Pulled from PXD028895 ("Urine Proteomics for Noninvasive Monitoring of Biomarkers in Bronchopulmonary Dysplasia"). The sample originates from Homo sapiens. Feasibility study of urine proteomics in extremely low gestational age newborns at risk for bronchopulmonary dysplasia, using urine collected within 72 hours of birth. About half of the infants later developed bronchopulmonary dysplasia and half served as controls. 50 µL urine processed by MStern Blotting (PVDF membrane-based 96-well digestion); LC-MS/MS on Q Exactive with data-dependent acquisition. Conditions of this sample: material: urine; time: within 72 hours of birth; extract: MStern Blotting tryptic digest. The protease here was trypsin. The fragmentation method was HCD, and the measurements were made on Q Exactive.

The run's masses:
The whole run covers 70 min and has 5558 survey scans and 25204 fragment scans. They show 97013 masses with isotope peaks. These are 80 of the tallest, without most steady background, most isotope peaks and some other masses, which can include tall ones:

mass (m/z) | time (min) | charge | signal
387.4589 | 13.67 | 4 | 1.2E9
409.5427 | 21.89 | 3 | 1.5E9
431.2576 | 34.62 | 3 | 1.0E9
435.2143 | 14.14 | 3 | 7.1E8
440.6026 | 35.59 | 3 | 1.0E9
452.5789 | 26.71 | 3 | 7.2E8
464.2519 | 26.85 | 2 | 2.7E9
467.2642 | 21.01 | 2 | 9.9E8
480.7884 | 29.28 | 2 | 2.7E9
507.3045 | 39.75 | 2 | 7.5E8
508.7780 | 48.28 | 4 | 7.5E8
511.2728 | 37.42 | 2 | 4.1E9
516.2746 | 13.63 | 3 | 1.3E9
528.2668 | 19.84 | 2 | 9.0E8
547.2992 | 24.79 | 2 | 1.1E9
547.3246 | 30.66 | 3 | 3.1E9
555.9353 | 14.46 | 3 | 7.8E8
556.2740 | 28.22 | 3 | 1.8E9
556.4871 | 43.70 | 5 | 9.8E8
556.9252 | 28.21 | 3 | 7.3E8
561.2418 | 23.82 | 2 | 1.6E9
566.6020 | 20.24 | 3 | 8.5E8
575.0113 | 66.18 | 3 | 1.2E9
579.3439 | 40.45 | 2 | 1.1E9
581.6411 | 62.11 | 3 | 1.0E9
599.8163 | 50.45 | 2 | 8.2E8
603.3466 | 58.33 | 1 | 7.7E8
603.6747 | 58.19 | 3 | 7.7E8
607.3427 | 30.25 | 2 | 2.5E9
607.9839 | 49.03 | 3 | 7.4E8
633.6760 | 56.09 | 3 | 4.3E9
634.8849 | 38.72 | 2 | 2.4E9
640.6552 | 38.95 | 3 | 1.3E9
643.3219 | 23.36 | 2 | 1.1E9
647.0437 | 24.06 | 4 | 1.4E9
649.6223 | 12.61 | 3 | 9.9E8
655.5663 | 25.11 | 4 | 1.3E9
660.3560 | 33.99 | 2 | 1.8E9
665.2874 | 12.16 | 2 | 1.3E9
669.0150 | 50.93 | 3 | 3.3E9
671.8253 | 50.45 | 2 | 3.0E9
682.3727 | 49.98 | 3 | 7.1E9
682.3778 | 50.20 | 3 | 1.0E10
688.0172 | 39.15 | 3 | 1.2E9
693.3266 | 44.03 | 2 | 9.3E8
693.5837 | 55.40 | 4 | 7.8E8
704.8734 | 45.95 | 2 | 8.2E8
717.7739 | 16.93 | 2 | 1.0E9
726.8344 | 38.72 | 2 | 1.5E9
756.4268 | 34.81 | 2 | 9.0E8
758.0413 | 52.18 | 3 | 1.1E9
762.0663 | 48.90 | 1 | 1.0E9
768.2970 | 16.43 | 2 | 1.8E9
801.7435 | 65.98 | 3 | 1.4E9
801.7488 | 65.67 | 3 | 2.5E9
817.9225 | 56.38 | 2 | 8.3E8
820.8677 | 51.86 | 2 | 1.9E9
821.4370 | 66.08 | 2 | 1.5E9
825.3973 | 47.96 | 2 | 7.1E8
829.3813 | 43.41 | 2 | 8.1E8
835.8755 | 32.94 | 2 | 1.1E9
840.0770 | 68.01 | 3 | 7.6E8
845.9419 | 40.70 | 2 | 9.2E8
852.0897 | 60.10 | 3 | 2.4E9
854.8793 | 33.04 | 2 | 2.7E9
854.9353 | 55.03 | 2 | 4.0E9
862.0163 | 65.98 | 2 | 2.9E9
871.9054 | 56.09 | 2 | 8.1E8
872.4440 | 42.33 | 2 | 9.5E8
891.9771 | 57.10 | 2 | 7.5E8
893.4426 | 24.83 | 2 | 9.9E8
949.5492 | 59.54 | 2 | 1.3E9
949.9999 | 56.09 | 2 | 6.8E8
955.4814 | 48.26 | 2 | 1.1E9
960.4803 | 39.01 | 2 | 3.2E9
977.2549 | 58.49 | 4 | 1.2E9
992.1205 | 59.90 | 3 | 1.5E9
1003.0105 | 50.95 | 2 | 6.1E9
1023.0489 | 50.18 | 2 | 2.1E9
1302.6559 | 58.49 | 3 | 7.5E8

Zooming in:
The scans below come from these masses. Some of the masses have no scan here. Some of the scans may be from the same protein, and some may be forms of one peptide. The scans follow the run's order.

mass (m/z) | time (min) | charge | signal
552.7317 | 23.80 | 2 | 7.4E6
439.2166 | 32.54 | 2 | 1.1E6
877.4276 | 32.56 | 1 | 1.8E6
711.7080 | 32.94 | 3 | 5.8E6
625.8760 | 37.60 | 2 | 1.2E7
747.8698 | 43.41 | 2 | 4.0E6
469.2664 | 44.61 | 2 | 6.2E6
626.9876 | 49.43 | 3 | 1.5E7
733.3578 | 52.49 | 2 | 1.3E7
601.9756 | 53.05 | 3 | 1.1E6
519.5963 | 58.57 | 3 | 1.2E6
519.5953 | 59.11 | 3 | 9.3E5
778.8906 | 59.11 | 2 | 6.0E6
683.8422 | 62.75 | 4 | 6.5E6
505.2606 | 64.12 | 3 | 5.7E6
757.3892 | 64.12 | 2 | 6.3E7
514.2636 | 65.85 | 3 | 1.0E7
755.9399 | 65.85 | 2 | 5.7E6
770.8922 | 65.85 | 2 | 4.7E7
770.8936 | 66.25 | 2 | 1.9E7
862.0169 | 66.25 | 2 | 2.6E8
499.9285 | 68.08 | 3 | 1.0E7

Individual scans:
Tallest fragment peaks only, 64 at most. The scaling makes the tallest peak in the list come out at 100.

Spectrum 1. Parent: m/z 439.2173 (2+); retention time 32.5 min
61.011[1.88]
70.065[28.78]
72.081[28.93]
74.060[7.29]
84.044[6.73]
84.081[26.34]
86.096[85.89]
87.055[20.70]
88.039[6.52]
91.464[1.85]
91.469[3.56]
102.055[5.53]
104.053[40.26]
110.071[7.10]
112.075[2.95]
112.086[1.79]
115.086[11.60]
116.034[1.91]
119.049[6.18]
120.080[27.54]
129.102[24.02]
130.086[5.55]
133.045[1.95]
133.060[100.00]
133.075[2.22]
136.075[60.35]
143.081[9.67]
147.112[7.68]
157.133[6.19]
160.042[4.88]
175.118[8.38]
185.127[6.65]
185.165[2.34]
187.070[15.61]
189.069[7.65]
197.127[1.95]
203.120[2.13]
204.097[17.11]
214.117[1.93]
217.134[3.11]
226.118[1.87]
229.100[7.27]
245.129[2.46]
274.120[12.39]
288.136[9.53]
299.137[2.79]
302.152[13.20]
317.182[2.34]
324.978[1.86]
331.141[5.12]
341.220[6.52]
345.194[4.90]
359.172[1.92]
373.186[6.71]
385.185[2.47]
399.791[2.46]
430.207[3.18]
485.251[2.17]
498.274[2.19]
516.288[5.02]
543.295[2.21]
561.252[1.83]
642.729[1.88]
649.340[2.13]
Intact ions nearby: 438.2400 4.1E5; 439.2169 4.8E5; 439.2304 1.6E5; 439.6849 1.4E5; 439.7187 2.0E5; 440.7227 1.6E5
Proposed peptides:
* AAMVGMLAN | high, 99%
Assigned peaks: imm V (72.081), imm L/I (86.096), imm N (87.055), imm M (104.053), a2 (115.086), y1-NH3 (116.034), y1 (133.060), b2 (143.081), internal LA-CO (157.133), internal LA (185.127), y2-NH3 (187.070), internal GM (189.069), y2 (204.097), internal ML-CO (217.134), internal ML (245.129), b3 (274.120), internal MVG (288.136), internal AMV (302.152), y3 (317.182), a4 (345.194), internal AMVG (359.172), b4 (373.186), b5 (430.207), b6 (561.252)

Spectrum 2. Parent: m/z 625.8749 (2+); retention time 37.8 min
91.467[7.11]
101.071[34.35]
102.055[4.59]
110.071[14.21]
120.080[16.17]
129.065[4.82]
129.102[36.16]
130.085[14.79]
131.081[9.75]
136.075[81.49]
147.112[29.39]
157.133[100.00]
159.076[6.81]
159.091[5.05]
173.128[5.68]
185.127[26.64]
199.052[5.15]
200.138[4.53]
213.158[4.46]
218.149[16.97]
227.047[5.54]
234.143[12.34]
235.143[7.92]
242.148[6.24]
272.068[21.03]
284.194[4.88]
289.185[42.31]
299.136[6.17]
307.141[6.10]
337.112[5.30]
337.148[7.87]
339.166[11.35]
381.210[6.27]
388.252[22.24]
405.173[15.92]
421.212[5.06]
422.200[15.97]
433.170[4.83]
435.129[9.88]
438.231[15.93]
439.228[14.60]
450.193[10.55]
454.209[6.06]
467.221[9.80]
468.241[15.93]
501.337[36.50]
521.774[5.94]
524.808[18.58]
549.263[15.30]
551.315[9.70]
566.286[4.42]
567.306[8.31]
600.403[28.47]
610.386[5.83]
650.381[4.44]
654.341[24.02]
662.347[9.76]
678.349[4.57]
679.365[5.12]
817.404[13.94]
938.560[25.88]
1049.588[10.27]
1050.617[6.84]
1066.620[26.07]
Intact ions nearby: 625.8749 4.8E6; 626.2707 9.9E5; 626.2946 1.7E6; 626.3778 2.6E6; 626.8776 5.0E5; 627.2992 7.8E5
Proposed peptides:
* ALQD(-h2o)QLVLVAAK | fairly high, 85%
Assigned peaks: imm Q (101.071), y1-H2O (129.102), y1-NH3 (130.085), y1 (147.112), a2 (157.133), b2 (185.127), y2-H2O (200.138), internal LV (213.158), y2 (218.149), internal LQ (242.148), internal LVA (284.194), y3 (289.185), internal LQD(-h2o) (339.166), y4 (388.252), internal D(-h2o)QLV (438.231), internal LQD(-h2o)Q (467.221), y5 (501.337), y10-H2O^2 (524.808), y6 (600.403), y9 (938.560), y10-NH3 (1049.588), y10 (1066.620)

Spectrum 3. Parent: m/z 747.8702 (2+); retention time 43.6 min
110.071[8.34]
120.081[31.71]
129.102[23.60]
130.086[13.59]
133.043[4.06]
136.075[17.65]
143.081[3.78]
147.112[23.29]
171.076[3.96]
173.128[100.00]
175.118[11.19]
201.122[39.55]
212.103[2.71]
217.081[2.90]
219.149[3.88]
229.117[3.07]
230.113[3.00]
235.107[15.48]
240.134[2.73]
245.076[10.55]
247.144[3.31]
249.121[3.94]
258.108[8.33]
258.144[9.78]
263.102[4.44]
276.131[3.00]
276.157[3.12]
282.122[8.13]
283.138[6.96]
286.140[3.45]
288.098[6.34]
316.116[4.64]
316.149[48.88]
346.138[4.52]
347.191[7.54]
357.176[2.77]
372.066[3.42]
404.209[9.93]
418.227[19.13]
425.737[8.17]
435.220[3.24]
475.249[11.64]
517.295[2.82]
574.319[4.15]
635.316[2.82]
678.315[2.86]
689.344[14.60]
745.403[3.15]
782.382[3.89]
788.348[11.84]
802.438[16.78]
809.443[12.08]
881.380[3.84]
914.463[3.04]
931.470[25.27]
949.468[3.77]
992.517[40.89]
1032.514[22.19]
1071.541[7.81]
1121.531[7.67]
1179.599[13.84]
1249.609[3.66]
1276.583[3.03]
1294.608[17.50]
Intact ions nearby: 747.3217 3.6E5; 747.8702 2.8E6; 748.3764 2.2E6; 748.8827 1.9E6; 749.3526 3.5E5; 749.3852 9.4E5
Proposed peptides:
* SLDFTELD(cam)VAAEK | medium, 65%
Assigned peaks: imm F (120.081), y1-H2O (129.102), y1-NH3 (130.086), internal AA (143.081), y1 (147.112), a2 (173.128), b2 (201.122), internal LD (229.117), internal DF-CO (235.107), internal FT (249.121), y2-H2O (258.144), internal DF (263.102), y2 (276.157), internal LD(cam) (286.140), b3 (316.149), y3 (347.191), y4 (418.227), y5 (517.295), y6 (689.344), y8 (931.470), y9 (1032.514), y10 (1179.599), y11 (1294.608)

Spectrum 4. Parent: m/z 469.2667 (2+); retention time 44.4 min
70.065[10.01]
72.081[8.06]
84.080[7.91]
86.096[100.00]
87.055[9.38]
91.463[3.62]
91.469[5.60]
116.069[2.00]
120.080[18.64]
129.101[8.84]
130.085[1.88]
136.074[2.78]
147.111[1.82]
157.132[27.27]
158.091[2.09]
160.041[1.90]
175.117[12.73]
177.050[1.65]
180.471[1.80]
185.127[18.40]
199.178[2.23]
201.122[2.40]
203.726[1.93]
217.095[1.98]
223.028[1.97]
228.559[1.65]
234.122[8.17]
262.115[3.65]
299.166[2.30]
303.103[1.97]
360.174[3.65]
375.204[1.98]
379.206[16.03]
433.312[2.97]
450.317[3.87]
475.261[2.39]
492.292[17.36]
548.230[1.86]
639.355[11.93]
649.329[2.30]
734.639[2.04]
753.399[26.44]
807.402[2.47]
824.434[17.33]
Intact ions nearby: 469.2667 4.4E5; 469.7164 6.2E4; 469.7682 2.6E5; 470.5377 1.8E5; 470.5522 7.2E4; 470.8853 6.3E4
Proposed peptides:
* LANFLGFR | high, 99%
Assigned peaks: imm L/I (86.096), imm N (87.055), imm F (120.080), a2 (157.132), y1-NH3 (158.091), y1 (175.117), b2 (185.127), internal NF-CO (234.122), internal NF (262.115), b3 (299.166), y3 (379.206), y4-NH3 (475.261), y4 (492.292), y5 (639.355), y6 (753.399), y7-NH3 (807.402), y7 (824.434)

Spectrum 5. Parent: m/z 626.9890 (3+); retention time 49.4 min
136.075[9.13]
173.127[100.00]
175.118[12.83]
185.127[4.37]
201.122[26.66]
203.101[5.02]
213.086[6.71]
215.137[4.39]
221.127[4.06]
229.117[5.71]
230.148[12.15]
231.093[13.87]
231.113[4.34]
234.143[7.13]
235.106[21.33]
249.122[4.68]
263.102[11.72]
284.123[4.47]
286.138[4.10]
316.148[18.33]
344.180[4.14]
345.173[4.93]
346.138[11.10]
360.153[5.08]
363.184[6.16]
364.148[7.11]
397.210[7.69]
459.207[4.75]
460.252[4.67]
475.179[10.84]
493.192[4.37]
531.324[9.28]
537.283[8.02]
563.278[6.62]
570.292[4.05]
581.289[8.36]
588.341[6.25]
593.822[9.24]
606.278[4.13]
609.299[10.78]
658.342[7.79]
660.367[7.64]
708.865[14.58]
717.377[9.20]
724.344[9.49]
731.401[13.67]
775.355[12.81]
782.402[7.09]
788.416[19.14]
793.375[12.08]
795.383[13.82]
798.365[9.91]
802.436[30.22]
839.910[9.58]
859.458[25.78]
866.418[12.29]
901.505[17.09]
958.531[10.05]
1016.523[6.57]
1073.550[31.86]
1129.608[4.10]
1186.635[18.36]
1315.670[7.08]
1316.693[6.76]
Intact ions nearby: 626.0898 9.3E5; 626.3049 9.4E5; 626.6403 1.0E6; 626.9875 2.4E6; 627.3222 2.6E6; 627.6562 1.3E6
Proposed peptides:
* SLDFTELDVAAEKID(cam)R | low, 40%
* SLDFTELD(cam)VAAEKIDR | very low, 30%
Assigned peaks (first sequence): a2 (173.127), y1 (175.118), b2 (201.122), internal FT-CO (221.127), internal LD (229.117), internal FT-H2O (231.113), internal DF-CO (235.106), internal FT (249.122), internal DF (263.102), internal ID(cam) (286.138), b3 (316.148), internal TEL (344.180), internal DFT-H2O (346.138), internal DFT (364.148), internal TELD (459.207), y3 (460.252), internal DFTE (493.192), y9^2 (537.283), y4 (588.341), y10^2 (593.822), y11^2 (658.342), y12^2 (708.865), y5 (717.377), y13^2 (782.402), y6 (788.416), y14^2 (839.910), y7 (859.458), y8 (958.531), y9 (1073.550), y10 (1186.635), y11 (1315.670)

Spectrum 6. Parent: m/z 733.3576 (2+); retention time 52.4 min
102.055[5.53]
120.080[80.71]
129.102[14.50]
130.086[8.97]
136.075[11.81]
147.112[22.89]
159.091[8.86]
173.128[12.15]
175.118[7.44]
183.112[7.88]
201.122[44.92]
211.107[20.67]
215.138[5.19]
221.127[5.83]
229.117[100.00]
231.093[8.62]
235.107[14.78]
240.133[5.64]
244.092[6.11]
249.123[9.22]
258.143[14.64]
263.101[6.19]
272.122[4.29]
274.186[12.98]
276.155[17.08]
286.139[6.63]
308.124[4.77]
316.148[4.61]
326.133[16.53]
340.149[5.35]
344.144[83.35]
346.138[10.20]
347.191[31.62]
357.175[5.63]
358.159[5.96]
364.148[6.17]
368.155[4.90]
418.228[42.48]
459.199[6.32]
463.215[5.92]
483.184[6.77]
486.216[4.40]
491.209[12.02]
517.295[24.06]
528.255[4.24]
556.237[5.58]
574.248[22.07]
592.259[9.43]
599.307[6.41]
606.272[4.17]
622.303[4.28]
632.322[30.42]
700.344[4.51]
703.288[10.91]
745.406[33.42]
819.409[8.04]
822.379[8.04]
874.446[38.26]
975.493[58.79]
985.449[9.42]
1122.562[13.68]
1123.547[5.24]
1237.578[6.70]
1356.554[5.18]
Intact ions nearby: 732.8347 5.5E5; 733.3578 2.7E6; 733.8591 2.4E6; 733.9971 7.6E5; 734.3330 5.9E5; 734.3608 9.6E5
Proposed peptides:
* (fo)-SLDFTELDVAAEK | medium, 75%
* S(fo)LDFTELDVAAEK | very low, 10%
Assigned peaks (first sequence): imm E (102.055), imm F (120.080), y1-H2O (129.102), y1-NH3 (130.086), y1 (147.112), a2 (201.122), b2-H2O (211.107), internal FT-CO (221.127), b2 (229.117), internal DF-CO (235.107), internal FT (249.123), y2-H2O (258.143), internal DF (263.101), internal AAE (272.122), y2 (276.155), internal DVA (286.139), a3 (316.148), b3-H2O (326.133), internal ELD-H2O (340.149), b3 (344.144), internal DFT-H2O (346.138), y3 (347.191), internal DVAA (357.175), internal ELD (358.159), internal DFT (364.148), y4 (418.228), a4 (463.215), b4 (491.209), y5 (517.295), b5-H2O (574.248), b5 (592.259), y6 (632.322), b6-H2O (703.288), y7 (745.406), y8 (874.446), y9 (975.493), y10 (1122.562), y11 (1237.578)

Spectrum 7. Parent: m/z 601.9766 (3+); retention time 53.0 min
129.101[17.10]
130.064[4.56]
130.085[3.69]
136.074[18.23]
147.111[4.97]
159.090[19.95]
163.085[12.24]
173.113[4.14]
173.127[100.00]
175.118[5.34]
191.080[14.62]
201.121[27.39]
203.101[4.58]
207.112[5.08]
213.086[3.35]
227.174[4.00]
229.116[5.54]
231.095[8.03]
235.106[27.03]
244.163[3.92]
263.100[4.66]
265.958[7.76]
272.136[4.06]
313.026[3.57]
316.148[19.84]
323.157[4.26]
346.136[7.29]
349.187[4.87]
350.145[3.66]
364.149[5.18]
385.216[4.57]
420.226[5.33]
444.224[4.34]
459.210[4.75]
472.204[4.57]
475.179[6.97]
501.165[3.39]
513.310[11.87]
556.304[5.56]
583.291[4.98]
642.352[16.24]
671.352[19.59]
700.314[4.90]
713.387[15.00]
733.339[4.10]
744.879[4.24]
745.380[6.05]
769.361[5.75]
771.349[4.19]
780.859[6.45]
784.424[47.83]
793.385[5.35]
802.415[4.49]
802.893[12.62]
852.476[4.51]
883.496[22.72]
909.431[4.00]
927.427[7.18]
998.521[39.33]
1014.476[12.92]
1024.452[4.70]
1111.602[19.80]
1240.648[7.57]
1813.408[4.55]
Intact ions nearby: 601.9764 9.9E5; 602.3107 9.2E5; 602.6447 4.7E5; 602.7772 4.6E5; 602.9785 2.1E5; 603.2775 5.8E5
Proposed peptides:
* SLDFTELDVAAEKID(-h2o)R | fairly high, 90%
Assigned peaks: a2 (173.127), y1 (175.118), b2 (201.121), internal TE-CO (203.101), internal TE-H2O (213.086), internal LD (229.116), internal TE (231.095), internal DF-CO (235.106), internal DF (263.100), y2 (272.136), b3 (316.148), internal DFT-H2O (346.136), internal DFT (364.149), y3 (385.216), y4 (513.310), y10^2 (556.304), y5 (642.352), y12^2 (671.352), y6 (713.387), y13^2 (744.879), y13^2 isotope (745.380), y7 (784.424), y14-H2O^2 (793.385), y8 (883.496), y9 (998.521), y10 (1111.602), y11 (1240.648)

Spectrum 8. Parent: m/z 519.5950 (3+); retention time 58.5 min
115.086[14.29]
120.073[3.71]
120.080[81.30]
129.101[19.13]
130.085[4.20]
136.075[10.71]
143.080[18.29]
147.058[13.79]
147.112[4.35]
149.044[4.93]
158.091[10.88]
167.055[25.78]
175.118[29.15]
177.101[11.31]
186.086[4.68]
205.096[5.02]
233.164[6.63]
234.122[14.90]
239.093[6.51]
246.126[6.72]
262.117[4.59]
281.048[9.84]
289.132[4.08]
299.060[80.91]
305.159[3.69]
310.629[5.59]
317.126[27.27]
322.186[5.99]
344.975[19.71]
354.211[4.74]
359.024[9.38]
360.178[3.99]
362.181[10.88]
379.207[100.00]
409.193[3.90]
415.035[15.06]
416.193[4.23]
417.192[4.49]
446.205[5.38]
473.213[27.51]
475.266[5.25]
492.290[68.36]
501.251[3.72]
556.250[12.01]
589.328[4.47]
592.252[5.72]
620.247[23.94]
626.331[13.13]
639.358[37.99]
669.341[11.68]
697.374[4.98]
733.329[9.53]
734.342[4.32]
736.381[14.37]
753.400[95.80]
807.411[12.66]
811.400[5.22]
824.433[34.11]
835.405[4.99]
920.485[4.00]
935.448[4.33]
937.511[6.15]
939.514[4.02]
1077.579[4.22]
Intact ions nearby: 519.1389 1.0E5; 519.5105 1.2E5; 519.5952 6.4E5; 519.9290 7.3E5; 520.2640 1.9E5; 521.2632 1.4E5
Compared with scan 4, the neutral mass is about 619.24 Da heavier. The peaks in common include that scan's y1, y3, y4, y5, y6 and y7.
Proposed peptides:
* (carb)-AAMVGM(ox)LANFLGFR | fairly high, 85%
Assigned peaks: imm F (120.080), a2 (158.091), y1 (175.118), internal GF-CO (177.101), b2 (186.086), internal GF (205.096), internal NF-CO (234.122), internal NF (262.117), a3 (289.132), y2-NH3 (305.159), b3 (317.126), y2 (322.186), y3-NH3 (362.181), y3 (379.207), b4 (416.193), internal M(ox)LAN (446.205), b5 (473.213), y4-NH3 (475.266), y4 (492.290), b6-CH4SO (556.250), a6 (592.252), b6 (620.247), y5 (639.358), b7 (733.329), y6-NH3 (736.381), y6 (753.400), y7-NH3 (807.411), y7 (824.433), y8-NH3 (920.485), y8 (937.511), y10-CH4SO (1077.579)

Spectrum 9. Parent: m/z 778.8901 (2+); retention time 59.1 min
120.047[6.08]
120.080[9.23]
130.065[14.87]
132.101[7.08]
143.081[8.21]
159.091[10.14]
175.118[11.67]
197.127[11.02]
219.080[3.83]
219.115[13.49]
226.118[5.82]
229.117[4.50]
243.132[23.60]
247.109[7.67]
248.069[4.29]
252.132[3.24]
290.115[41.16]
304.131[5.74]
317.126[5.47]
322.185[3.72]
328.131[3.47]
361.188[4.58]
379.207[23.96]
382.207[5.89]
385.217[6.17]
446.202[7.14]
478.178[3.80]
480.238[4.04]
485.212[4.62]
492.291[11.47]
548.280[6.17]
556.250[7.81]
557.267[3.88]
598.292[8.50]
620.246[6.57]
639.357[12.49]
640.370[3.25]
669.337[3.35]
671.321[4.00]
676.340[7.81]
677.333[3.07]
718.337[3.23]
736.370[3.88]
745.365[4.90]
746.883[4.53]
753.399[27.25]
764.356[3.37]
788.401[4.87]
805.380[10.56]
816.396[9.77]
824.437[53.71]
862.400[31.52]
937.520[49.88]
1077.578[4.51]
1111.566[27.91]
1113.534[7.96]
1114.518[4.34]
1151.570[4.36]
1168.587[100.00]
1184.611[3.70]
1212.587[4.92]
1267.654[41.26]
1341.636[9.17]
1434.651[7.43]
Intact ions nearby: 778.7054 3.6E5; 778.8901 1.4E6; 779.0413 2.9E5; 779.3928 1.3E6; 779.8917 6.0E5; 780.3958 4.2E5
The same neutral mass as scan 8, in a different charge state. The peaks in common include that scan's y1, y2, y3, y4, y5, y6, y7 and y8.
Proposed peptides:
* (carb)-AAMVGM(ox)LANFLGFR | medium, 70%
Assigned peaks: imm F (120.080), y1 (175.118), internal VGM(ox) (304.131), b3 (317.126), y2 (322.185), y3 (379.207), internal M(ox)LAN (446.202), y4 (492.291), b6-CH4SO (556.250), b6 (620.246), y5 (639.357), b7-CH4SO (669.337), y6-NH3 (736.370), prec-CH4SO^2 (746.883), y6 (753.399), y7 (824.437), y8 (937.520), y10-CH4SO (1077.578)

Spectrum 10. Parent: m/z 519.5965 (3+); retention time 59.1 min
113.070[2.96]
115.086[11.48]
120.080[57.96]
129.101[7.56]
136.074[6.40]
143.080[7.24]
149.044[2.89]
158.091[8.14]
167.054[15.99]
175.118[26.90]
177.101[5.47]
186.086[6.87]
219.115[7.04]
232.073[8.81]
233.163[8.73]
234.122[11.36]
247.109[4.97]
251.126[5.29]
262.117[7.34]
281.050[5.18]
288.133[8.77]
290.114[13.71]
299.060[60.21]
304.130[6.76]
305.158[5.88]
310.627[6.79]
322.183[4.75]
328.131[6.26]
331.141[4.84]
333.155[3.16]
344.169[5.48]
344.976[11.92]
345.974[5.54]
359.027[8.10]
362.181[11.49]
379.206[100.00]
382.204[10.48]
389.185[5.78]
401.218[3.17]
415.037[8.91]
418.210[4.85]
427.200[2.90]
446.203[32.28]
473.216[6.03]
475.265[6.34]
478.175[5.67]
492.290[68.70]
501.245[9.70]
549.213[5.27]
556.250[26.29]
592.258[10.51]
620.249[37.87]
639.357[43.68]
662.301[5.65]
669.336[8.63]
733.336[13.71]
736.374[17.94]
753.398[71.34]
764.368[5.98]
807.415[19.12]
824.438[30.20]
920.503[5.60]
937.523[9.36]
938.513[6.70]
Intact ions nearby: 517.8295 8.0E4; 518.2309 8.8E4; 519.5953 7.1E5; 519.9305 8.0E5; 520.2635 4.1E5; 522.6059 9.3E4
Same precursor as scan 8. Shared peaks include scan 8's y1, y2, y3, y4, y5, y6, y7 and y8.
Proposed peptides:
* (carb)-AAMVGM(ox)LANFLGFR | medium, 75%
* (carb)-AAM(ox)VGMLANFLGFR | very low, 10%
Assigned peaks (first sequence): imm F (120.080), a2 (158.091), y1 (175.118), b2 (186.086), internal NF-CO (234.122), internal NF (262.117), internal VGM(ox) (304.130), y2-NH3 (305.158), y2 (322.183), internal ANF (333.155), y3-NH3 (362.181), y3 (379.206), internal GM(ox)LA (389.185), internal M(ox)LAN (446.203), b5 (473.216), y4-NH3 (475.265), y4 (492.290), b6-CH4SO (556.250), a6 (592.258), b6 (620.249), y5 (639.357), b7-CH4SO (669.336), b7 (733.336), y6-NH3 (736.374), y6 (753.398), y7-NH3 (807.415), y7 (824.438), y8 (937.523)

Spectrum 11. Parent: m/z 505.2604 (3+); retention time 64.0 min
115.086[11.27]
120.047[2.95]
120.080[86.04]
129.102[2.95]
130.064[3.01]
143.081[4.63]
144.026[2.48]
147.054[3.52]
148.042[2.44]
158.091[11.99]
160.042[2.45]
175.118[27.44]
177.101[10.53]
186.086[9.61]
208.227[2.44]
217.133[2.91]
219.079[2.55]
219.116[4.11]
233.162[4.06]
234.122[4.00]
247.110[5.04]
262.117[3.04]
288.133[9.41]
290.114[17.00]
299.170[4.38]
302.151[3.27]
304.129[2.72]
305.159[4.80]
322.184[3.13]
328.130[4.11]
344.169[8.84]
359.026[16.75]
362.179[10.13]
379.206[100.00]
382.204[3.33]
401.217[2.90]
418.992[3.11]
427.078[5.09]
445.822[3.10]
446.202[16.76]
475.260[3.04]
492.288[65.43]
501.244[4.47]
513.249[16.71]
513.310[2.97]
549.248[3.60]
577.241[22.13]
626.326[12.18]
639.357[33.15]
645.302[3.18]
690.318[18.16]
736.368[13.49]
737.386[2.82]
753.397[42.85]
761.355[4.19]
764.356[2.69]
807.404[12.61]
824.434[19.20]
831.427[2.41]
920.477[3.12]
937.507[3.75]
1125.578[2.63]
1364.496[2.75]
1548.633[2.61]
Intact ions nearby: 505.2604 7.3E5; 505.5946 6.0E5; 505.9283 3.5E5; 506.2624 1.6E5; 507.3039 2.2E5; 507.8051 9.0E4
Against scan 8, the neutral mass is about 43.00 Da lighter. Recurring here: that scan's y1, y2, y3, y4, y5, y6 and y7. Shifted by that mass: that scan's b2 to 143.081, b6 to 577.241, b7 to 690.318.
Proposed peptides:
* AAM(ox)VGMLANFLGFR | high, 99%
Assigned peaks: a2 (115.086), imm F (120.080), b2 (143.081), y1-NH3 (158.091), y1 (175.118), internal AN (186.086), internal AM(ox) (219.079), internal M(ox)V-CO (219.116), internal M(ox)V (247.110), a3 (262.117), internal VGM (288.133), b3 (290.114), internal LAN (299.170), internal GML (302.151), internal M(ox)VG (304.129), y2-NH3 (305.159), y2 (322.184), y3-NH3 (362.179), y3 (379.206), b5-CH4SO (382.204), internal VGML (401.217), b5 (446.202), y4-NH3 (475.260), y4 (492.288), a6 (549.248), b6 (577.241), b7-CH4SO (626.326), y5 (639.357), b7 (690.318), y6-NH3 (736.368), y6 (753.397), b8 (761.355), y7-NH3 (807.404), y7 (824.434), y10 (1125.578)

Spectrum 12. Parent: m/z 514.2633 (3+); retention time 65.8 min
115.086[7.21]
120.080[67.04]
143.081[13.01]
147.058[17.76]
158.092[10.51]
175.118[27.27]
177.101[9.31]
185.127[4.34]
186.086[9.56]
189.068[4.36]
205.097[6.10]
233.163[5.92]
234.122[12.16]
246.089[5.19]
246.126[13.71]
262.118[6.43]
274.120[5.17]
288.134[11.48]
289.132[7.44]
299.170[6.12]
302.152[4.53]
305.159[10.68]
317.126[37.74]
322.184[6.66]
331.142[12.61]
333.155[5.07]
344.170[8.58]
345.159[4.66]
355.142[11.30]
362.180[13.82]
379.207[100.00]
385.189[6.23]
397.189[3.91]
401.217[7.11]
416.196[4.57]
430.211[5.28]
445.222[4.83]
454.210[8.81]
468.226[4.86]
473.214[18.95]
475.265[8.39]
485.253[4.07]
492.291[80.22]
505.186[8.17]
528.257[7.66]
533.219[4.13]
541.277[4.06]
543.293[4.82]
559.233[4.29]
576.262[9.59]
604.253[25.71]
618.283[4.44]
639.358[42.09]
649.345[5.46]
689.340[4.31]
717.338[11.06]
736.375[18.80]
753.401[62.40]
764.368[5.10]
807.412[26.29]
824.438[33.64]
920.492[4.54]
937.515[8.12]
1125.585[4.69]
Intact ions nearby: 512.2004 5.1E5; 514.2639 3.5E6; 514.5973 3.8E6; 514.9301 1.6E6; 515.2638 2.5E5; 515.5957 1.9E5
Relative to scan 8, this peptide measures about 16.00 Da lighter. Shared peaks include that scan's y1, y2, y3, y4, y5, y6, y7 and y8. Shifted by that mass: that scan's b6 to 604.253, b7 to 717.338.
Proposed peptides:
* (carb)-AAMVGMLANFLGFR | fairly high, 85%
Assigned peaks: imm F (120.080), a2 (158.092), y1 (175.118), internal GF-CO (177.101), internal LA (185.127), b2 (186.086), internal GM (189.068), internal GF (205.097), internal NF-CO (234.122), internal NF (262.118), internal MVG (288.134), a3 (289.132), internal LAN (299.170), internal AMV (302.152), y2-NH3 (305.159), b3 (317.126), y2 (322.184), internal ANF (333.155), y3-NH3 (362.180), y3 (379.207), internal VGML (401.217), b4 (416.196), internal MLAN (430.211), a5 (445.222), b5 (473.214), y4-NH3 (475.265), y4 (492.291), a6 (576.262), b6 (604.253), y5 (639.358), a7 (689.340), b7 (717.338), y6-NH3 (736.375), y6 (753.401), y7-NH3 (807.412), y7 (824.438), y8-NH3 (920.492), y8 (937.515), y10 (1125.585)

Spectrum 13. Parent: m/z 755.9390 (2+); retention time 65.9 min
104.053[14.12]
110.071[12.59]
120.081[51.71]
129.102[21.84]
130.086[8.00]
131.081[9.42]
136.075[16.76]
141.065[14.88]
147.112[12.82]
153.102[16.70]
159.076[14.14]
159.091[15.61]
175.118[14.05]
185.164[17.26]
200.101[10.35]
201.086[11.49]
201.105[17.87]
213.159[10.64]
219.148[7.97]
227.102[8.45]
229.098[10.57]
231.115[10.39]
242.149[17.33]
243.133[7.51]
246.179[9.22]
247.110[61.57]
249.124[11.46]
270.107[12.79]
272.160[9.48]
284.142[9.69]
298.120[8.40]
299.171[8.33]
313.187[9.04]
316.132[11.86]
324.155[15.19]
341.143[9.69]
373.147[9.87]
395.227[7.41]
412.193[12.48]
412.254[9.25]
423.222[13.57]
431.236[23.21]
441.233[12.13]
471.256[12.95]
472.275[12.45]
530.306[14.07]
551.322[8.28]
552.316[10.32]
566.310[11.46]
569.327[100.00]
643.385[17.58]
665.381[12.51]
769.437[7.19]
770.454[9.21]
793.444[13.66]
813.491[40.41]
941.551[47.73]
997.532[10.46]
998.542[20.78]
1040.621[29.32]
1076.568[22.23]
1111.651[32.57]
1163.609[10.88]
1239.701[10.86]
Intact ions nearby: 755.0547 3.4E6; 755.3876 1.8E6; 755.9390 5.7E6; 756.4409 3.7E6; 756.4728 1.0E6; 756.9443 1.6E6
Proposed peptides:
* SALQAVQGLLVAQGR | high, 99%
Assigned peaks: a2 (131.081), b2-H2O (141.065), b2 (159.076), y1 (175.118), b3 (272.160), internal QAV (299.171), internal ALQ (313.187), internal LQAV (412.254), y4 (431.236), b5 (471.256), y5 (530.306), b6-H2O (552.316), y6 (643.385), y8 (813.491), y9 (941.551), y10 (1040.621), y11 (1111.651), y12 (1239.701)

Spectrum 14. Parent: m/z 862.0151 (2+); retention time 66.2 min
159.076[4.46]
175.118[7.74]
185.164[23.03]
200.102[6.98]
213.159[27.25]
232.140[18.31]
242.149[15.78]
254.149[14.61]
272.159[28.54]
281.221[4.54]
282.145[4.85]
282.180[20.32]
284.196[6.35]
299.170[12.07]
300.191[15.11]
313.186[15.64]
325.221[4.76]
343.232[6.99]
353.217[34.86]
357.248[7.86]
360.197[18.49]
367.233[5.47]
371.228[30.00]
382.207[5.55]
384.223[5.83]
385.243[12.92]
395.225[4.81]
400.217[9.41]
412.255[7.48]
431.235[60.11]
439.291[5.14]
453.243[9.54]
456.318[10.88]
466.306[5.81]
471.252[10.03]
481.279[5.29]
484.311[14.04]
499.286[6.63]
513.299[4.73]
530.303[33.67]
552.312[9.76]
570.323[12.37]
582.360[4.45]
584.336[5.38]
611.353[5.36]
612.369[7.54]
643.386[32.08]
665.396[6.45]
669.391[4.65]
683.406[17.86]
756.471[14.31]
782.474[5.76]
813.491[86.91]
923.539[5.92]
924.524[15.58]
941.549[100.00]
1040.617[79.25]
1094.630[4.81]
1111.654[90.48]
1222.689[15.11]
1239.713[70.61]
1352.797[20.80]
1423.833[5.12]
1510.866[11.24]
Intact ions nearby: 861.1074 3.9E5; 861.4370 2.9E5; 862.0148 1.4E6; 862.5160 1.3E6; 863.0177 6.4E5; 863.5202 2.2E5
Relative to scan 13, the neutral mass is about 212.15 Da heavier. Recurring here: scan 13's y4, y5, y6, y8, y9, y10, y11 and y12. Shifted by that mass: that scan's b2 to 371.228 (b4 here), b3 to 484.311 (b5 here), b5 to 683.406 (b7 here).
Proposed peptides:
* VLSALQAVQGLLVAQGR | high, 99%
Assigned peaks: internal SA (159.076), y1 (175.118), a2 (185.164), internal QA (200.102), b2 (213.159), y2 (232.140), internal LQ (242.149), internal LSA-H2O (254.149), internal LSA (272.159), b3-H2O (282.180), internal GLL (284.196), internal QAV (299.170), b3 (300.191), internal ALQ (313.186), a4 (343.232), b4-H2O (353.217), y3 (360.197), b4 (371.228), internal ALQA (384.223), internal LSAL (385.243), internal SALQ (400.217), internal LQAV (412.255), y4 (431.235), a5 (456.318), b5-H2O (466.306), b5 (484.311), y5 (530.303), b6 (612.369), y6 (643.386), b7-H2O (665.396), b7 (683.406), y7 (756.471), b8 (782.474), y8 (813.491), y9-NH3 (924.524), y9 (941.549), y10 (1040.617), y11-NH3 (1094.630), y11 (1111.654), y12-NH3 (1222.689), y12 (1239.713), y13 (1352.797), y14 (1423.833), y15 (1510.866)

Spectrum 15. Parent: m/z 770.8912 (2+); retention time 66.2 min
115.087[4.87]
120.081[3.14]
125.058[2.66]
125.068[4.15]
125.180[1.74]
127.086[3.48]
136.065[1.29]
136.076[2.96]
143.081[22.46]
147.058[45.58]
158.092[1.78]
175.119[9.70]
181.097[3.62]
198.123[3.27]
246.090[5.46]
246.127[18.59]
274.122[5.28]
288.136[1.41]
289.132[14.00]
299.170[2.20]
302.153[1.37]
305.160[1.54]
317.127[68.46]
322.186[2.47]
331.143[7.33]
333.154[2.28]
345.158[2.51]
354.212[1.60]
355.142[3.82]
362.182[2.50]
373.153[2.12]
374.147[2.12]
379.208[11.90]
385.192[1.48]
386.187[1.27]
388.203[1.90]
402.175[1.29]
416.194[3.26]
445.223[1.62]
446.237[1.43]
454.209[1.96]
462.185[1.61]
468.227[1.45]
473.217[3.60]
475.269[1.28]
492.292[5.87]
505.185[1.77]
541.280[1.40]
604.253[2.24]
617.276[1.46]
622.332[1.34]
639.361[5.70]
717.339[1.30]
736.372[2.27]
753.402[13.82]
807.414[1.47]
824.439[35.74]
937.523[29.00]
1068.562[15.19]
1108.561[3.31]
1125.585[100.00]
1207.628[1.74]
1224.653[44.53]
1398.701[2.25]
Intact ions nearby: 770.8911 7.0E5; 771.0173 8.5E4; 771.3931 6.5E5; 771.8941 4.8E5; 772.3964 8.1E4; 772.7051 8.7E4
Same neutral mass and time as scan 12, whose y2, y3, y4, y5, y6, y7, y8 and y10 are here too. So it is probably the same peptide, although on its own this scan gives no match.
Proposed peptides: unidentified

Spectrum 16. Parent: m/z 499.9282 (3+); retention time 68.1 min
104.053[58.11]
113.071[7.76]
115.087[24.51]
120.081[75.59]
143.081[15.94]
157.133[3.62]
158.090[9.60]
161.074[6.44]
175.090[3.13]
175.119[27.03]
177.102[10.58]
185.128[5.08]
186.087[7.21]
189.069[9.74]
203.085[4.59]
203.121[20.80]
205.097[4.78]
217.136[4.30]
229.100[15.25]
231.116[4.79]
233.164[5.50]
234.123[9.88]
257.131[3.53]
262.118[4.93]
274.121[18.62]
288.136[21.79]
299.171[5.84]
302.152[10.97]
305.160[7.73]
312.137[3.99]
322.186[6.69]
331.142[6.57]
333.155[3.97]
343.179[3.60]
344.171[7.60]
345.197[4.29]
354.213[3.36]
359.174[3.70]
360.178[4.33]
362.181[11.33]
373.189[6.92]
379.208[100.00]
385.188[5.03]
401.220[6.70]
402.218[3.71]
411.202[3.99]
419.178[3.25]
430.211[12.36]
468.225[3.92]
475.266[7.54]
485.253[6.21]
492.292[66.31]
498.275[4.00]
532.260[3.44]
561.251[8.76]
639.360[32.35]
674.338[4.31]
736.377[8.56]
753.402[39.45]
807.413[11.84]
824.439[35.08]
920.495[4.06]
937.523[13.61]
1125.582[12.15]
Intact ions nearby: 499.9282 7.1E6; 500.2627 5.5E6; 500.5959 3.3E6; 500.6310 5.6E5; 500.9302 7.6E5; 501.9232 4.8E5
Against scan 11, this peptide measures about 16.00 Da lighter. Recurring here: scan 11's y1, y2, y3, y4, y5, y6, y7 and y10. Shifted by that mass: that scan's b3 to 274.121, b5 to 430.211, b6 to 561.251, b7 to 674.338.
Proposed peptides:
* AAMVGMLANFLGFR | high, 99%
Assigned peaks: imm M (104.053), a2 (115.087), imm F (120.081), b2 (143.081), internal LA-CO (157.133), y1-NH3 (158.090), internal GM-CO (161.074), internal AM-CO (175.090), y1 (175.119), internal GF-CO (177.102), internal LA (185.128), internal AN (186.087), internal GM (189.069), internal AM (203.085), internal MV-CO (203.121), internal GF (205.097), internal MV (231.116), internal NF-CO (234.123), internal NF (262.118), b3 (274.121), internal MVG (288.136), internal LAN (299.171), internal AMV (302.152), y2-NH3 (305.160), y2 (322.186), internal ANF (333.155), a4 (345.197), internal AMVG (359.174), y3-NH3 (362.181), b4 (373.189), y3 (379.208), internal VGML (401.220), a5 (402.218), internal MVGM (419.178), b5 (430.211), y4-NH3 (475.266), y4 (492.292), b6 (561.251), y5 (639.360), b7 (674.338), y6-NH3 (736.377), y6 (753.402), y7-NH3 (807.413), y7 (824.439), y8-NH3 (920.495), y8 (937.523), y10 (1125.582)

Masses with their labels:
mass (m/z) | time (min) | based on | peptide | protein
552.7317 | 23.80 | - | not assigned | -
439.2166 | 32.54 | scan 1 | AAMVGMLAN | AGT
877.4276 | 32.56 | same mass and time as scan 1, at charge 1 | AAMVGMLAN | AGT
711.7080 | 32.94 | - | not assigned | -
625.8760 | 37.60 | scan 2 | ALQD(-h2o)QLVLVAAK | AGT
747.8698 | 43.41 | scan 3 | SLDFTELD(cam)VAAEK (uncertain) | AGT, if the peptide is right
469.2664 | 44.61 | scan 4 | LANFLGFR | AGT
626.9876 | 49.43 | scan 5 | SLDFTELDVAAEKID(cam)R (only a guess) | AGT, if the peptide is right
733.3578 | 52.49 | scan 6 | (fo)-SLDFTELDVAAEK (site uncertain) | AGT
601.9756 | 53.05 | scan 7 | SLDFTELDVAAEKID(-h2o)R | AGT
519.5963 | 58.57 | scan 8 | (carb)-AAMVGM(ox)LANFLGFR | AGT
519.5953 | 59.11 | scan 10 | (carb)-AAMVGM(ox)LANFLGFR (site uncertain) | AGT
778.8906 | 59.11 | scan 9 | (carb)-AAMVGM(ox)LANFLGFR (uncertain) | AGT, if the peptide is right
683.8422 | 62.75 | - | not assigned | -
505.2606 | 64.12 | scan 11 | AAM(ox)VGMLANFLGFR | AGT
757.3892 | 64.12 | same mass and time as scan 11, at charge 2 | AAM(ox)VGMLANFLGFR | AGT
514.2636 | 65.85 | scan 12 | (carb)-AAMVGMLANFLGFR | AGT
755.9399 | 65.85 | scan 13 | SALQAVQGLLVAQGR | AGT
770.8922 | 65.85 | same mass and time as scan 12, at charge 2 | (carb)-AAMVGMLANFLGFR | AGT
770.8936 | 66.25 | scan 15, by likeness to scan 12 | (carb)-AAMVGMLANFLGFR | AGT
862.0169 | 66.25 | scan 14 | VLSALQAVQGLLVAQGR | AGT
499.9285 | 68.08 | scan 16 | AAMVGMLANFLGFR | AGT

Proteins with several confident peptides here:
- Scans 1, 2, 4, 6, 7, 8, 10, 11, 12, 13, 14 and 16: 8 peptides of Angiotensinogen (AGT, P01019). These scans cover residues 74-85, 94-107, 171-187 and 229-244 of its 476 residues. Scans 3, 5 and 9 may belong here too.